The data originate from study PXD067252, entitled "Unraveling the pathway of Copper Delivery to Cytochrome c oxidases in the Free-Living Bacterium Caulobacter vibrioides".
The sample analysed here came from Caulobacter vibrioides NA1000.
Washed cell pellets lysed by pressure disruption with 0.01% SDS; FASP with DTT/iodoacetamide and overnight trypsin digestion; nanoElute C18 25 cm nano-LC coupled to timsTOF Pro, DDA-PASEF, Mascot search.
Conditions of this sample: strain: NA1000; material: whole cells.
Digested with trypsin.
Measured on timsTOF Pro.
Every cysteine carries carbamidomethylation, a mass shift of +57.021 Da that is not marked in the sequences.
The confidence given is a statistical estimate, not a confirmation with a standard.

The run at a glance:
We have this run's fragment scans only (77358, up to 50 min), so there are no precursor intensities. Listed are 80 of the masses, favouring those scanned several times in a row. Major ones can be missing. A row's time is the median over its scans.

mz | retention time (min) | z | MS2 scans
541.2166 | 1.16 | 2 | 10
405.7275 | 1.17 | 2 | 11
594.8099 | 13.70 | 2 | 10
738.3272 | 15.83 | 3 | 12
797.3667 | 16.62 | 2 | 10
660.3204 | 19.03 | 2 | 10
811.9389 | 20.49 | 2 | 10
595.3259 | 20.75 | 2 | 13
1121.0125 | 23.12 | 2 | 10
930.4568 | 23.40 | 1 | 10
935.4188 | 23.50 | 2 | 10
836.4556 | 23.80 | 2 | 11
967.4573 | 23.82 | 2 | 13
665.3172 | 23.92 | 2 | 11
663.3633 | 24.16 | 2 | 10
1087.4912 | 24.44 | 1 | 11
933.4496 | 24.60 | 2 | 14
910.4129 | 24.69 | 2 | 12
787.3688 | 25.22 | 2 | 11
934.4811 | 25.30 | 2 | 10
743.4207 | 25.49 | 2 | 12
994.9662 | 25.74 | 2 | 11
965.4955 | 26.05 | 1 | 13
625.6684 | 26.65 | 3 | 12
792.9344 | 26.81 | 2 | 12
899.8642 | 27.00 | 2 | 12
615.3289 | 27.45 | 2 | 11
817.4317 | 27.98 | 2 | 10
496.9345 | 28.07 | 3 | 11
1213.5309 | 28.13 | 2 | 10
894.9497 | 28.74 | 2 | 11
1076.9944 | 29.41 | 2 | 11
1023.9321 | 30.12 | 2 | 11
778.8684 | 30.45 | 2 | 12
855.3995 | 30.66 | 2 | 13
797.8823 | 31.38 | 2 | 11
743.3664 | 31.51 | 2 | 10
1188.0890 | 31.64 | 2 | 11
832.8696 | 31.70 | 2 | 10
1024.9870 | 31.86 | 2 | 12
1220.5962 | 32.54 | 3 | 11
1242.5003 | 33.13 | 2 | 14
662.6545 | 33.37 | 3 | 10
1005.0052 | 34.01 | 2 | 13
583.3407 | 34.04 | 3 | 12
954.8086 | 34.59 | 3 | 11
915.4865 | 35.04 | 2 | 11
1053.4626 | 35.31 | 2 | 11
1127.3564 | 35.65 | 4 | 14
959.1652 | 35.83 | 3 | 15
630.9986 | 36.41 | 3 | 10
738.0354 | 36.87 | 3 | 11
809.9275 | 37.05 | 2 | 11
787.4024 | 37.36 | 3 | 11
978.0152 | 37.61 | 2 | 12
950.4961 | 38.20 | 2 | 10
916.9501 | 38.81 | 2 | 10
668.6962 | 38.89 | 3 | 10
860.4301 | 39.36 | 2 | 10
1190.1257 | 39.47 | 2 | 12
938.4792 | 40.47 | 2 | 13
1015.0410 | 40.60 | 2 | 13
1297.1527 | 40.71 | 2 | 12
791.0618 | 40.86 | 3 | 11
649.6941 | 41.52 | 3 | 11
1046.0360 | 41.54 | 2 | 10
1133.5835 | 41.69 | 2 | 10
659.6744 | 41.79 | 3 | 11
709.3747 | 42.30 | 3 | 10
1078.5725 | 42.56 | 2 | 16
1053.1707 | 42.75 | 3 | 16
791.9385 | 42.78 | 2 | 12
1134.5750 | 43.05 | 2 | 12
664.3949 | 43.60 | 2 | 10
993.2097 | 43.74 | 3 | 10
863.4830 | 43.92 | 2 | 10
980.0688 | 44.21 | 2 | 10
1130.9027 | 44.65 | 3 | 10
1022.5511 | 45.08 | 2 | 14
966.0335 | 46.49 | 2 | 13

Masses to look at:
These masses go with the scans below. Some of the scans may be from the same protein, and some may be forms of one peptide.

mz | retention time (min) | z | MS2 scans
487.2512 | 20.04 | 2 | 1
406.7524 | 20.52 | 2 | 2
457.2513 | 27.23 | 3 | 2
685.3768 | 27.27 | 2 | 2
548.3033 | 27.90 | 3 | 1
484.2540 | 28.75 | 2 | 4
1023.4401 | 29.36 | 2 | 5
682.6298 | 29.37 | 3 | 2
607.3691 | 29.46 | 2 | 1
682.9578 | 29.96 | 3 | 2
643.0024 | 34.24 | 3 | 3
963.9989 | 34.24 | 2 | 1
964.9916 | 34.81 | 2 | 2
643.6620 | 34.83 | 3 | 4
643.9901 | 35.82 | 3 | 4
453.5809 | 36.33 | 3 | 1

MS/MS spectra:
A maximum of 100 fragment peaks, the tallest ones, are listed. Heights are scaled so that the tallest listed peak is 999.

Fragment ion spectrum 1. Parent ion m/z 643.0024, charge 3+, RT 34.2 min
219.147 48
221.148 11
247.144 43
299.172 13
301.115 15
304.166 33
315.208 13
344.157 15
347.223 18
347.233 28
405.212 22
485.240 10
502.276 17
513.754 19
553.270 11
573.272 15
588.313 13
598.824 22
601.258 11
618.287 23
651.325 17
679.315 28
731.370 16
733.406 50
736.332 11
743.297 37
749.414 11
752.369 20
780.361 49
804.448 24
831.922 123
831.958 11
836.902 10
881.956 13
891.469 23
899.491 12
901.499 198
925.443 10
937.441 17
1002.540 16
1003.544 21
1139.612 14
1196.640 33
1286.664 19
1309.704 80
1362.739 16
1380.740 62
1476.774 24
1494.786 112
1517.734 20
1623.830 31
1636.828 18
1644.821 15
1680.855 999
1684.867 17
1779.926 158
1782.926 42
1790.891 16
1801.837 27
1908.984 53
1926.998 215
Best hit: FVGENAIGHTPAGSELSIK [99%]
Protein: DUF4139 domain-containing protein (CCNA_01090, A0A0H3C8L8)
Interpreted peaks: 219.147 -> a2, 247.144 -> b2, 299.172 -> NAI internal, 301.115 -> GEN internal, 304.166 -> b3, 347.233 -> y3, 513.754 -> b10++, 553.270 -> b11-H2O++, 598.824 -> y12++, 601.258 -> b6-NH3, 618.287 -> b6, 731.370 -> b7, 733.406 -> y7, 804.448 -> y8, 831.922 -> y17-H2O++, 881.956 -> b18-H2O++, 901.499 -> y9, 925.443 -> b9, 1002.540 -> y10, 1139.612 -> y11, 1196.640 -> y12, 1309.704 -> y13, 1362.739 -> y14-H2O, 1380.740 -> y14, 1476.774 -> y15-H2O, 1494.786 -> y15, 1623.830 -> y16, 1680.855 -> y17, 1779.926 -> y18, 1926.998 -> parent

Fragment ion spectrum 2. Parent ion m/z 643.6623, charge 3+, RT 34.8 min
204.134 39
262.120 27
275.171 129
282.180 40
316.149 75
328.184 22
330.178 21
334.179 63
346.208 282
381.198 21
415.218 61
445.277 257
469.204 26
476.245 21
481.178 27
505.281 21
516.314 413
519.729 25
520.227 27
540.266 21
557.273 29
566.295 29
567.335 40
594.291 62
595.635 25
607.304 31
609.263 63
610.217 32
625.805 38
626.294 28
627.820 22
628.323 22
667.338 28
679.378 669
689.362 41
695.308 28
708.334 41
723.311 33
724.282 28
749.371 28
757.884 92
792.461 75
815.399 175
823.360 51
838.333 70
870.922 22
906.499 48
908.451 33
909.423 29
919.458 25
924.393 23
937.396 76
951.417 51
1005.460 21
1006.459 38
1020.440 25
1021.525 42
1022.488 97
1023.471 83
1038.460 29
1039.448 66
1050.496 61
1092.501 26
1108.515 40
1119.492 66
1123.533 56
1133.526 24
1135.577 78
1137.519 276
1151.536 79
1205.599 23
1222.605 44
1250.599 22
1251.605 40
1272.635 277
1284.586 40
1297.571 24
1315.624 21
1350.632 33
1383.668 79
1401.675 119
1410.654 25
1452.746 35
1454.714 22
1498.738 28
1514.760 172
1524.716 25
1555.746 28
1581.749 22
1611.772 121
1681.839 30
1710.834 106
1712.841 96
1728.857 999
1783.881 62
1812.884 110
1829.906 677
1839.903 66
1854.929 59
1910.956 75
Best hit: VTVDLEHNDNIYAVAAGK [99%]
Protein: Beta-barrel porin type 2 (CCNA_00162, A0A0H3C3X1)
Interpreted peaks: 204.134 -> y2, 275.171 -> y3, 282.180 -> b3-H2O, 316.149 -> TVD internal, 328.184 -> VDL internal, 334.179 -> YAV internal, 346.208 -> y4, 415.218 -> b4, 445.277 -> y5, 481.178 -> HNDN internal, 516.314 -> y6, 625.805 -> b11++, 627.820 -> y12-H2O++, 628.323 -> y12-H2O++ 13C, 679.378 -> y7, 749.371 -> y14-NH3++, 757.884 -> y14++, 792.461 -> y8, 815.399 -> y15++, 906.499 -> y9, 908.451 -> b8, 1005.460 -> b9-H2O, 1021.525 -> y10, 1023.471 -> b9, 1135.577 -> y11, 1137.519 -> b10, 1222.605 -> a11, 1250.599 -> b11, 1272.635 -> y12, 1383.668 -> y13-H2O, 1401.675 -> y13, 1514.760 -> y14, 1611.772 -> y15-H2O, 1710.834 -> y16-H2O, 1728.857 -> y16, 1812.884 -> y17-NH3, 1829.906 -> y17

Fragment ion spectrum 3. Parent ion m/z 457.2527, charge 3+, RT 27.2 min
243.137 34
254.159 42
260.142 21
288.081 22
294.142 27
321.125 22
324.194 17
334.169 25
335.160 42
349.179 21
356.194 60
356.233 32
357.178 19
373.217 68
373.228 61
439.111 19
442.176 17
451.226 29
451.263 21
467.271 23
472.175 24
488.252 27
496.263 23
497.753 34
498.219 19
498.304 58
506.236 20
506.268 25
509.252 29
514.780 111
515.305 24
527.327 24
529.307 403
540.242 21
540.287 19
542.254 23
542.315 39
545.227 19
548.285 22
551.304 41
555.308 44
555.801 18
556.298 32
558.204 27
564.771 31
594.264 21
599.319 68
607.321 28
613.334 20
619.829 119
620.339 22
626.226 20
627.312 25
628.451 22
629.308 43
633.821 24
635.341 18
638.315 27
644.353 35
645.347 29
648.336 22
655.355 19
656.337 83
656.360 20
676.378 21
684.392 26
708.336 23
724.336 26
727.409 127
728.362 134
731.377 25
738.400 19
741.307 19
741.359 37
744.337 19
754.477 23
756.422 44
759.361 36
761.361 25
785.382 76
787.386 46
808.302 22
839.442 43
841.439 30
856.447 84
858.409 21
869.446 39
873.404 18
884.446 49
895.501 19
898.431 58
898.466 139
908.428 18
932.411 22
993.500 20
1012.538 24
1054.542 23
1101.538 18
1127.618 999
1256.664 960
Best hit: IEVLRDDGVPTR [99%]
Protein: DUF4139 domain-containing protein (CCNA_01090, A0A0H3C8L8)
Interpreted peaks: 243.137 -> b2, 288.081 -> DDG internal, 324.194 -> b3-H2O, 356.194 -> y3-NH3, 373.217 -> y3, 498.304 -> EVLR internal, 506.268 -> y9-NH3++, 514.780 -> y9++, 529.307 -> y5, 555.308 -> y10-H2O++, 555.801 -> y10-NH3++, 619.829 -> y11-H2O++, 627.312 -> y6-NH3, 741.359 -> y7-H2O, 759.361 -> y7, 841.439 -> b7, 898.431 -> y8-NH3, 898.466 -> b8, 1127.618 -> y10, 1256.664 -> y11

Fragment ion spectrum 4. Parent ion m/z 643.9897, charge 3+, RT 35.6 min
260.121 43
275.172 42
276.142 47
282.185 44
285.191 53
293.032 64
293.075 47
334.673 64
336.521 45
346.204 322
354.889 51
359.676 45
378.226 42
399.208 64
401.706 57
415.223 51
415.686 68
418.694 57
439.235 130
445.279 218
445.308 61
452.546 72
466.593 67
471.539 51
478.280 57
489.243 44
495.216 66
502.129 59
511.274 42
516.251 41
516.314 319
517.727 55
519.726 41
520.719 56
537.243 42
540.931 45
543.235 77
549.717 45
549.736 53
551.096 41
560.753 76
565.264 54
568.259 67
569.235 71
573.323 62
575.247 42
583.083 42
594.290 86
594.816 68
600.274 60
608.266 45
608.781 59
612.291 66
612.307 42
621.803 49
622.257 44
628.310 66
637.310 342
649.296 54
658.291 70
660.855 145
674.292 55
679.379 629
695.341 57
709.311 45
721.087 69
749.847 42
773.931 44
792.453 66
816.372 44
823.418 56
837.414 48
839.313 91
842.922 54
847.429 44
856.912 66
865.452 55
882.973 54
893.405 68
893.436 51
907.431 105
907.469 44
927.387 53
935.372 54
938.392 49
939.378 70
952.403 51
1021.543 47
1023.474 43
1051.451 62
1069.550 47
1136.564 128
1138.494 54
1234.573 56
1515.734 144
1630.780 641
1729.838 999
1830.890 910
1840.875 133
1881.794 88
Against scan 2, the neutral mass is about 0.98 Da heavier. Recurring here: that scan's b4, b9, y3, y4, y5, y6, y7 and y8. Shifted by that mass: scan 2's b10 to 1138.494, y11 to 1136.564, y14 to 1515.734, y16 to 1729.838, y17 to 1830.890.
Best hit: VTVDLEHNDN(deam)IYAVAAGK [60%]; else VTVDLEHN(deam)DNIYAVAAGK [40%]
The site of the modification is ambiguous.
Protein: Beta-barrel porin type 2 (CCNA_00162, A0A0H3C3X1)
Interpreted peaks (best match): 275.172 -> y3, 282.185 -> b3-H2O, 346.204 -> y4, 415.223 -> b4, 445.279 -> y5, 516.314 -> y6, 560.753 -> b10-H2O++, 628.310 -> y12-H2O++, 637.310 -> y12++, 679.379 -> y7, 792.453 -> y8, 856.912 -> y16-NH3++, 907.431 -> y17-NH3++, 1023.474 -> b9, 1136.564 -> y11, 1138.494 -> b10, 1234.573 -> b11-NH3, 1515.734 -> y14, 1630.780 -> y15, 1729.838 -> y16, 1830.890 -> y17

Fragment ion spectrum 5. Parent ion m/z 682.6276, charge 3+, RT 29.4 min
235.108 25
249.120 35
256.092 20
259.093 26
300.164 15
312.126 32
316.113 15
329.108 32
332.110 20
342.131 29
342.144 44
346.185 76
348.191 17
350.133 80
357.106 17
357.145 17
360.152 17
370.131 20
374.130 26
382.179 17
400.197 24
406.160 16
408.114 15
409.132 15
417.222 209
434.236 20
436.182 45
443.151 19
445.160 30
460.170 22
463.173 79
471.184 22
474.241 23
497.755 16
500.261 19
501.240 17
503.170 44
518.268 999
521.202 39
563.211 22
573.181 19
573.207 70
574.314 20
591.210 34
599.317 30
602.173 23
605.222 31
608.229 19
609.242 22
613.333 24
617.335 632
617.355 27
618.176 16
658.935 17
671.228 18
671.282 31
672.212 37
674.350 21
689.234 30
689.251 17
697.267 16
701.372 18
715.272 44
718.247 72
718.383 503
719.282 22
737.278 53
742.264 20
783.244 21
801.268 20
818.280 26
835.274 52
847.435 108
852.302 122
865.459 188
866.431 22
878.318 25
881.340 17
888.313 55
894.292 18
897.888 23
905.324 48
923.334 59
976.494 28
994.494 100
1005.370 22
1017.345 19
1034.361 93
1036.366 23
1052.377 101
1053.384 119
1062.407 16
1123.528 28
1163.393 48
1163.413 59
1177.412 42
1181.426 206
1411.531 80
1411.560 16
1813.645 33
Best hit: YADNGSEDAEEFTVTANGR [99%]
Protein: Beta-barrel porin type 2 (CCNA_00162, A0A0H3C3X1)
Interpreted peaks: 235.108 -> b2, 259.093 -> EE internal, 300.164 -> y6-H2O++, 316.113 -> EDA internal, 332.110 -> SED internal, 346.185 -> y3, 348.191 -> FTV internal, 350.133 -> b3, 374.130 -> DNGS internal, 400.197 -> y4-NH3, 406.160 -> EEF internal, 417.222 -> y4, 445.160 -> EDAE internal, 497.755 -> y9++, 500.261 -> y5-H2O, 501.240 -> y5-NH3, 518.268 -> y5, 521.202 -> b5, 591.210 -> b6-NH3, 599.317 -> y6-H2O, 608.229 -> b6, 617.335 -> y6, 718.383 -> y7, 737.278 -> b7, 835.274 -> b8-NH3, 847.435 -> y8-H2O, 852.302 -> b8, 865.459 -> y8, 897.888 -> y17-NH3++, 905.324 -> b9-H2O, 923.334 -> b9, 976.494 -> y9-H2O, 994.494 -> y9, 1034.361 -> b10-H2O, 1052.377 -> b10, 1053.384 -> b10 13C, 1123.528 -> y10, 1163.413 -> b11-H2O, 1181.426 -> b11, 1411.531 -> b13-H2O

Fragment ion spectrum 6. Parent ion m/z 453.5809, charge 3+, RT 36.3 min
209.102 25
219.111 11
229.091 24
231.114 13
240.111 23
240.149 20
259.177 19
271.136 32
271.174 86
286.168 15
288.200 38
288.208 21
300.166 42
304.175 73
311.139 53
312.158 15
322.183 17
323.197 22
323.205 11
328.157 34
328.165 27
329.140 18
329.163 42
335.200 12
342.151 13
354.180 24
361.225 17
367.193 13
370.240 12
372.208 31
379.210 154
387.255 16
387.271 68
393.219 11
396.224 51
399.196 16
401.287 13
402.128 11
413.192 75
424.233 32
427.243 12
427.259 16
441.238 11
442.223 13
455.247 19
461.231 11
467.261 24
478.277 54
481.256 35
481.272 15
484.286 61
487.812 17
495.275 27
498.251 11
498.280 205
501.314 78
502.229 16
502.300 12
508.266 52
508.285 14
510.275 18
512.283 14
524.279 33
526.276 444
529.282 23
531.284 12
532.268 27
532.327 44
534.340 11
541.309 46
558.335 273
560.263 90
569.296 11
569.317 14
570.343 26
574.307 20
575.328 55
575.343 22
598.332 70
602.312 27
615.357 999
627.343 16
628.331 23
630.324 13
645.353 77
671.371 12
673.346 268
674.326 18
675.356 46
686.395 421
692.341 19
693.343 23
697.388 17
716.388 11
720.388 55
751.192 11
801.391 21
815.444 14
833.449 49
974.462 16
Best hit: HALGFFAGGNVIR [99%]
Protein: Beta-barrel porin type 2 (CCNA_00162, A0A0H3C3X1)
Interpreted peaks: 209.102 -> b2, 219.111 -> FA internal, 229.091 -> GGN internal, 271.174 -> y2-NH3, 288.200 -> y2, 304.175 -> b3-H2O, 322.183 -> b3, 328.165 -> b6-H2O++, 370.240 -> y3-NH3, 379.210 -> b4, 387.271 -> y3, 484.286 -> y4-NH3, 498.280 -> a5, 501.314 -> y4, 508.266 -> b5-H2O, 526.276 -> b5, 541.309 -> y5-NH3, 558.335 -> y5, 598.332 -> y6-NH3, 615.357 -> y6, 645.353 -> a6, 673.346 -> b6, 686.395 -> y7, 801.391 -> b8, 833.449 -> y8

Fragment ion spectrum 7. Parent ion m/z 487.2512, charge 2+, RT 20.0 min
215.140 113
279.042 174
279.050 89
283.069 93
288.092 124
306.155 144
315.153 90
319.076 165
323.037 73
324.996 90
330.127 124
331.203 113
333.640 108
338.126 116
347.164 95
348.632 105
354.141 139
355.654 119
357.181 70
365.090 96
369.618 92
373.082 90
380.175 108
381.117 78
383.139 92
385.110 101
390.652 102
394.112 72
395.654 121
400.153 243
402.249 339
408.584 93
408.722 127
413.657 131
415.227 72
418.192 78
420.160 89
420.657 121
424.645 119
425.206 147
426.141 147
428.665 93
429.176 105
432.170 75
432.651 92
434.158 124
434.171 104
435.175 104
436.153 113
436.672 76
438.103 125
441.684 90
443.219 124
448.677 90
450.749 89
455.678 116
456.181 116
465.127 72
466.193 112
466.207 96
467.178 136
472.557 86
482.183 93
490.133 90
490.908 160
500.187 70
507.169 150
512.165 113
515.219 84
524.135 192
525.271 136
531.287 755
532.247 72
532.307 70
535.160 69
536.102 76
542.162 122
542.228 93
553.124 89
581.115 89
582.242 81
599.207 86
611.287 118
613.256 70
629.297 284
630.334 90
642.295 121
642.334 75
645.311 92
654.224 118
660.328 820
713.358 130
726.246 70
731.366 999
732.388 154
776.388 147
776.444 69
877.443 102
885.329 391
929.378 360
Best hit: ELAEEAGVR [99%]
Protein: Phosphohydrolase, MutT-nudix family (CCNA_00423, A0A0H3C5V5)
Interpreted peaks: 215.140 -> a2, 330.127 -> AEE internal, 331.203 -> y3, 357.181 -> y7-H2O++, 402.249 -> y4, 425.206 -> b4-H2O, 443.219 -> b4, 531.287 -> y5, 660.328 -> y6, 713.358 -> y7-H2O, 731.366 -> y7

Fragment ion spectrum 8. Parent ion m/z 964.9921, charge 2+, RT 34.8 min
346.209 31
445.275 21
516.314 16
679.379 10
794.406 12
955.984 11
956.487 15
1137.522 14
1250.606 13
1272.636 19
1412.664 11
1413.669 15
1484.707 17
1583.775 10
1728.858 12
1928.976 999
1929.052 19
Same neutral mass as scan 2, in a different charge state and at about the same time. Shared peaks include that scan's b10, b11, y4, y5, y6, y7, y12 and y16.
Best hit: VTVDLEHNDNIYAVAAGK [90%]
Protein: Beta-barrel porin type 2 (CCNA_00162, A0A0H3C3X1)
Interpreted peaks: 346.209 -> y4, 445.275 -> y5, 516.314 -> y6, 679.379 -> y7, 794.406 -> b7, 955.984 -> parent-H2O++, 956.487 -> parent-NH3++, 1137.522 -> b10, 1250.606 -> b11, 1272.636 -> y12, 1413.669 -> b12, 1484.707 -> b13, 1583.775 -> b14, 1728.858 -> y16, 1928.976 -> parent

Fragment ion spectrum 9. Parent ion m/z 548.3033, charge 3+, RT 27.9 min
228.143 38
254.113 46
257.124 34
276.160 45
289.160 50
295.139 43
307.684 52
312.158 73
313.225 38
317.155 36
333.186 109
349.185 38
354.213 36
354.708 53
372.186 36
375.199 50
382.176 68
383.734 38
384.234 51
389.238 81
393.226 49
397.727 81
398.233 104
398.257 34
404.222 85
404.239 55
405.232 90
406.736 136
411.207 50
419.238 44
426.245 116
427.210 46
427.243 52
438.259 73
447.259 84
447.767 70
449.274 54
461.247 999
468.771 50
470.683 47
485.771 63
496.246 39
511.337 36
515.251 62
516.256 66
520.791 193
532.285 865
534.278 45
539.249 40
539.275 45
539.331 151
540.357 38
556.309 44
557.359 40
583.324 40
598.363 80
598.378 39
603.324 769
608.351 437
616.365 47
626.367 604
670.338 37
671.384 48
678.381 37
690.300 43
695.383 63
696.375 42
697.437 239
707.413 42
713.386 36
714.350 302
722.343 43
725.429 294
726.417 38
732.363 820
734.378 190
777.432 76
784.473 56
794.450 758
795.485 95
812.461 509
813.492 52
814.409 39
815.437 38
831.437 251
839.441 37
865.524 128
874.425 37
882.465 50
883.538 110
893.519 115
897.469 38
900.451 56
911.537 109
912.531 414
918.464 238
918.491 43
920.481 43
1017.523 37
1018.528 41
Best hit: ARPTLSVSVEAAGAGTR [99%]
Protein: DUF4139 domain-containing protein (CCNA_01090, A0A0H3C8L8)
Interpreted peaks: 228.143 -> b2, 257.124 -> AGAG internal, 333.186 -> y3, 354.213 -> b7-H2O++, 354.708 -> b7-NH3++, 397.727 -> b8-H2O++, 404.222 -> y4, 406.736 -> b8++, 426.245 -> b4, 447.259 -> b9-H2O++, 461.247 -> y5, 511.337 -> a5, 515.251 -> y6-NH3, 520.791 -> b10++, 532.285 -> y6, 539.331 -> b5, 556.309 -> b11++, 583.324 -> b12-NH3++, 598.363 -> a6, 603.324 -> y7, 608.351 -> b6-H2O, 626.367 -> b6, 697.437 -> a7, 707.413 -> b7-H2O, 714.350 -> y8-H2O, 725.429 -> b7, 732.363 -> y8, 777.432 -> y16-H2O++, 794.450 -> b8-H2O, 812.461 -> b8, 814.409 -> y9-NH3, 831.437 -> y9, 883.538 -> a9, 893.519 -> b9-H2O, 900.451 -> y10-H2O, 911.537 -> b9, 918.464 -> y10, 1017.523 -> y11, 1018.528 -> y11 13C

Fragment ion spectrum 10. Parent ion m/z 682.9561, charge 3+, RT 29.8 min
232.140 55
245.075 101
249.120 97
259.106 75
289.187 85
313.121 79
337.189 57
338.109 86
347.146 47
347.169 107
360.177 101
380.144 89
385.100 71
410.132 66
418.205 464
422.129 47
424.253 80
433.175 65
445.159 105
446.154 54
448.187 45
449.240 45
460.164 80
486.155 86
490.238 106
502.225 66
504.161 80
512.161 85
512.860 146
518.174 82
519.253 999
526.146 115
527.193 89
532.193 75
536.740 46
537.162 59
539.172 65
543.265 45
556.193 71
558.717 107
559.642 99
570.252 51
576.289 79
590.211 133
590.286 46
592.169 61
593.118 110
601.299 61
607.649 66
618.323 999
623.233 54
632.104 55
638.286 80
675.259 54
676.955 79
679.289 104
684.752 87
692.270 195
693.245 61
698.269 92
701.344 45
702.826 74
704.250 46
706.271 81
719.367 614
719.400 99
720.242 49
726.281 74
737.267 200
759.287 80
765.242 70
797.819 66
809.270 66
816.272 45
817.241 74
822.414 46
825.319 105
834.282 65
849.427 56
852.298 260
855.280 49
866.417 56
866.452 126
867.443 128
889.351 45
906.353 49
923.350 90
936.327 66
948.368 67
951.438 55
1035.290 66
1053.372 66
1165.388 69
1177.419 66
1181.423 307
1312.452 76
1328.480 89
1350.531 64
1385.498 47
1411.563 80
Relative to scan 5, this peptide measures about 0.99 Da heavier. Shared peaks include that scan's b7, b8, b9 and b11. Shifted by that mass: scan 5's y3 to 347.169, y4 to 418.205, y5 to 519.253, y6 to 618.323, y7 to 719.367.
Best hit: YADNGSEDAEEFTVTAN(deam)GR [98%]
Protein: Beta-barrel porin type 2 (CCNA_00162, A0A0H3C3X1)
Interpreted peaks: 232.140 -> y2, 245.075 -> ED internal, 259.106 -> NGS internal, 347.169 -> y3, 418.205 -> y4, 445.159 -> EDAE internal, 449.240 -> FTVT internal, 502.225 -> y5-NH3, 519.253 -> y5, 590.211 -> b6-H2O, 601.299 -> y6-NH3, 618.323 -> y6, 676.955 -> parent-H2O+++, 701.344 -> y7-H2O, 719.367 -> y7, 720.242 -> b7-NH3, 737.267 -> b7, 834.282 -> b8-H2O, 849.427 -> y8-NH3, 852.298 -> b8, 866.452 -> y8, 923.350 -> b9, 1181.423 -> b11, 1328.480 -> b12

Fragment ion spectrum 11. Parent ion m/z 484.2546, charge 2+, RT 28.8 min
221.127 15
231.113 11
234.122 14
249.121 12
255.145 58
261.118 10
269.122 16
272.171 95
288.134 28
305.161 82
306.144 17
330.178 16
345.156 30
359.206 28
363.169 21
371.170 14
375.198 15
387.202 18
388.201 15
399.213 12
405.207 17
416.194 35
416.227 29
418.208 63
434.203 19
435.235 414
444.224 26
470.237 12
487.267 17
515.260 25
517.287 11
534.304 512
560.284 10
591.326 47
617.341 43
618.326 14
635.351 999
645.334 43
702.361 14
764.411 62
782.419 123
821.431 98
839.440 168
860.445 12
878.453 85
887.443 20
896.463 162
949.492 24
Best hit: AGGFTVYPR [99%]
Protein: Beta-barrel porin type 2 (CCNA_00162, A0A0H3C3X1)
Interpreted peaks: 255.145 -> y2-NH3, 272.171 -> y2, 288.134 -> GFT-H2O internal, 306.144 -> GFT internal, 363.169 -> GGFT internal, 416.194 -> b5-H2O, 418.208 -> y3-NH3, 434.203 -> b5, 435.235 -> y3, 515.260 -> b6-H2O, 534.304 -> y4, 617.341 -> y5-H2O, 618.326 -> y5-NH3, 635.351 -> y5, 764.411 -> y6-H2O, 782.419 -> y6, 821.431 -> y7-H2O, 839.440 -> y7, 878.453 -> y8-H2O, 896.463 -> y8

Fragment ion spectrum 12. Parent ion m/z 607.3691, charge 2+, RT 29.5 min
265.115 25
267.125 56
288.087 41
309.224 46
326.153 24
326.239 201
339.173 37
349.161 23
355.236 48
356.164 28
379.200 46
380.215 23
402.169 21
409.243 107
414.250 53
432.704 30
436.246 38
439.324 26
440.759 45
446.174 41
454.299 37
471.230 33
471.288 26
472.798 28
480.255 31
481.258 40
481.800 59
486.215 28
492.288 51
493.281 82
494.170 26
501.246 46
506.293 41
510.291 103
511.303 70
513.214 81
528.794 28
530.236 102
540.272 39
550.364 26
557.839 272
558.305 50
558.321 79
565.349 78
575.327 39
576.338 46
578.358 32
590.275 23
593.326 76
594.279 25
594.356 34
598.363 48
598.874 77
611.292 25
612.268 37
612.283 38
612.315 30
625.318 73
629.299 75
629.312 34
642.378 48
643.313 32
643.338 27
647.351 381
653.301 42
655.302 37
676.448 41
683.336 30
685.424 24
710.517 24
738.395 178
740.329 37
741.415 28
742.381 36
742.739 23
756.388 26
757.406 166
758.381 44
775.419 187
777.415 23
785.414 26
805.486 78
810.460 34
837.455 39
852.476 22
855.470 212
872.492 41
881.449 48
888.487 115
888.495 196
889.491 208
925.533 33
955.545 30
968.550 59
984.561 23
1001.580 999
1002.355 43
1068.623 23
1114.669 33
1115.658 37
Best hit: VLLIQHTYVK [99%]
Protein: Phosphohydrolase, MutT-nudix family (CCNA_00423, A0A0H3C5V5)
Interpreted peaks: 326.239 -> b3, 355.236 -> LIQ internal, 379.200 -> y6-H2O++, 409.243 -> y3, 436.246 -> y7-NH3++, 439.324 -> b4, 480.255 -> IQHT internal, 492.288 -> y4-H2O, 501.246 -> HTYV internal, 510.291 -> y4, 530.236 -> QHTY internal, 550.364 -> b5-NH3, 557.839 -> y9++, 598.363 -> parent-H2O++, 647.351 -> y5, 757.406 -> y6-H2O, 758.381 -> y6-NH3, 775.419 -> y6, 805.486 -> b7, 888.495 -> y7, 889.491 -> y7 13C, 968.550 -> b8, 984.561 -> y8-NH3, 1001.580 -> y8, 1114.669 -> y9

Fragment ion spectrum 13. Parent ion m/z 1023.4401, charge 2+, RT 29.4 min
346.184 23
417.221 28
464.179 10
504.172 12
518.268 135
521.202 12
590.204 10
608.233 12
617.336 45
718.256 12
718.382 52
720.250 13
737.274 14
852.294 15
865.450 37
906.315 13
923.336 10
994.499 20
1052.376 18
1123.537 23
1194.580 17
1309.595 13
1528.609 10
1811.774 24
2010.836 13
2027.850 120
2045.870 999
The same neutral mass as scan 5, at another charge and at about the same time. The peaks in common include scan 5's y3, y4, y5, y6, y7, y8, y9 and y10.
Best hit: YADNGSEDAEEFTVTANGR [99%]
Protein: Beta-barrel porin type 2 (CCNA_00162, A0A0H3C3X1)
Interpreted peaks: 346.184 -> y3, 417.221 -> y4, 464.179 -> b4, 504.172 -> b5-NH3, 518.268 -> y5, 521.202 -> b5, 608.233 -> b6, 617.336 -> y6, 718.382 -> y7, 720.250 -> b7-NH3, 737.274 -> b7, 852.294 -> b8, 865.450 -> y8, 906.315 -> b9-NH3, 923.336 -> b9, 994.499 -> y9, 1052.376 -> b10, 1123.537 -> y10, 1194.580 -> y11, 1309.595 -> y12, 1528.609 -> b14, 1811.774 -> y17, 2045.870 -> parent

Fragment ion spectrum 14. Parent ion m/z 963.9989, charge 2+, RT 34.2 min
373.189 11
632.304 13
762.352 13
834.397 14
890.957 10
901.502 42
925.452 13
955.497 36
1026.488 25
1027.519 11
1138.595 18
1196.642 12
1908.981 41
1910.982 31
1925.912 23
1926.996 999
The same neutral mass as scan 1, in a different charge state and at about the same time. Shared peaks include scan 1's b9, y9 and y12.
Best hit: FVGENAIGHTPAGSELSIK [90%]
Protein: DUF4139 domain-containing protein (CCNA_01090, A0A0H3C8L8)
Interpreted peaks: 834.397 -> b17++, 890.957 -> b18++, 901.502 -> y9, 925.452 -> b9, 955.497 -> parent-NH3++, 1026.488 -> b10, 1196.642 -> y12, 1926.996 -> parent

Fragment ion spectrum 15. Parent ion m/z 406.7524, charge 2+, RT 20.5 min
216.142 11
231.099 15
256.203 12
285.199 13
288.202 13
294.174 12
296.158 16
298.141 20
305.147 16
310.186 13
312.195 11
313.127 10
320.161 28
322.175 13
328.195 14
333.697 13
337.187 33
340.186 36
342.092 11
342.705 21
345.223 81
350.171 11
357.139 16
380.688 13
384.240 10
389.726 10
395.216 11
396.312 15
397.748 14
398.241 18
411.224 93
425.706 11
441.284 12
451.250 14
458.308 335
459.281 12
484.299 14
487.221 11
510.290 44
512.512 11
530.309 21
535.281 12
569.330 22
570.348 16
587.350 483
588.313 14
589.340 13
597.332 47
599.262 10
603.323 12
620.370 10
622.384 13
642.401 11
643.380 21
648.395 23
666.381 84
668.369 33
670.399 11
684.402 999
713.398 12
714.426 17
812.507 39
Best hit: KPELAVR [95%]
Protein: Beta-barrel porin type 2 (CCNA_00162, A0A0H3C3X1)
Interpreted peaks: 322.175 -> PEL-H2O internal, 328.195 -> y3-NH3, 333.697 -> y6-H2O++, 337.187 -> b3-H2O, 340.186 -> PEL internal, 342.705 -> y6++, 345.223 -> y3, 397.748 -> parent-H2O++, 398.241 -> parent-NH3++, 411.224 -> PELA internal, 441.284 -> y4-NH3, 451.250 -> b4-NH3, 458.308 -> y4, 510.290 -> PELAV internal, 587.350 -> y5, 620.370 -> b6-H2O, 684.402 -> y6

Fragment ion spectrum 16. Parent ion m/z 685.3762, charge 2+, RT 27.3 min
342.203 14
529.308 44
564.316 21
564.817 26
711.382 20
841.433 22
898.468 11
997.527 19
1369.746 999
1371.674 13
Same neutral mass as scan 3, in a different charge state and at about the same time. Shared peaks include that scan's b7, b8 and y5.
Best hit: IEVLRDDGVPTR [90%]
Protein: DUF4139 domain-containing protein (CCNA_01090, A0A0H3C8L8)
Interpreted peaks: 342.203 -> b3, 529.308 -> y5, 564.316 -> y10++, 564.817 -> y10++ 13C, 841.433 -> b7, 898.468 -> b8, 997.527 -> b9, 1369.746 -> parent

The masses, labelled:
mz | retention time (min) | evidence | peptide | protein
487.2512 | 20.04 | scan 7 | ELAEEAGVR | Phosphohydrolase, MutT-nudix family (A0A0H3C5V5)
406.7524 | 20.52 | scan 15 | KPELAVR | Beta-barrel porin type 2 (A0A0H3C3X1)
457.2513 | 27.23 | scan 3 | IEVLRDDGVPTR | DUF4139 domain-containing protein (A0A0H3C8L8)
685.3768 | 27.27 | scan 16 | IEVLRDDGVPTR | DUF4139 domain-containing protein (A0A0H3C8L8)
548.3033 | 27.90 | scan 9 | ARPTLSVSVEAAGAGTR | DUF4139 domain-containing protein (A0A0H3C8L8)
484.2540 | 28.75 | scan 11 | AGGFTVYPR | Beta-barrel porin type 2 (A0A0H3C3X1)
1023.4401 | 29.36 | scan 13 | YADNGSEDAEEFTVTANGR | Beta-barrel porin type 2 (A0A0H3C3X1)
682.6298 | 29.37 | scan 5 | YADNGSEDAEEFTVTANGR | Beta-barrel porin type 2 (A0A0H3C3X1)
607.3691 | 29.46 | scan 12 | VLLIQHTYVK | Phosphohydrolase, MutT-nudix family (A0A0H3C5V5)
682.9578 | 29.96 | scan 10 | YADNGSEDAEEFTVTAN(deam)GR | Beta-barrel porin type 2 (A0A0H3C3X1)
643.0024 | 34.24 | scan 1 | FVGENAIGHTPAGSELSIK | DUF4139 domain-containing protein (A0A0H3C8L8)
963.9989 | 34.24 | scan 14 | FVGENAIGHTPAGSELSIK | DUF4139 domain-containing protein (A0A0H3C8L8)
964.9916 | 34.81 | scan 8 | VTVDLEHNDNIYAVAAGK | Beta-barrel porin type 2 (A0A0H3C3X1)
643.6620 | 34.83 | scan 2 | VTVDLEHNDNIYAVAAGK | Beta-barrel porin type 2 (A0A0H3C3X1)
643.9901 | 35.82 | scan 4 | VTVDLEHNDN(deam)IYAVAAGK (site uncertain) | Beta-barrel porin type 2 (A0A0H3C3X1)
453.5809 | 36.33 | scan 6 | HALGFFAGGNVIR | Beta-barrel porin type 2 (A0A0H3C3X1)

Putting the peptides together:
- Scans 1, 3, 9, 14 and 16: 3 peptides of DUF4139 domain-containing protein (CCNA_01090, A0A0H3C8L8). These scans cover residues 134-145, 157-173 and 346-364 of its 456 residues.
- Scans 2, 4, 5, 6, 8, 10, 11, 13 and 15: 5 peptides of Beta-barrel porin type 2 (CCNA_00162, A0A0H3C3X1). These scans cover residues 53-79, 88-94 and 100-131 of its 422 residues.
- Scans 7 and 12: 2 peptides of Phosphohydrolase, MutT-nudix family (CCNA_00423, A0A0H3C5V5). These scans cover residues 40-49 and 71-79 of its 156 residues.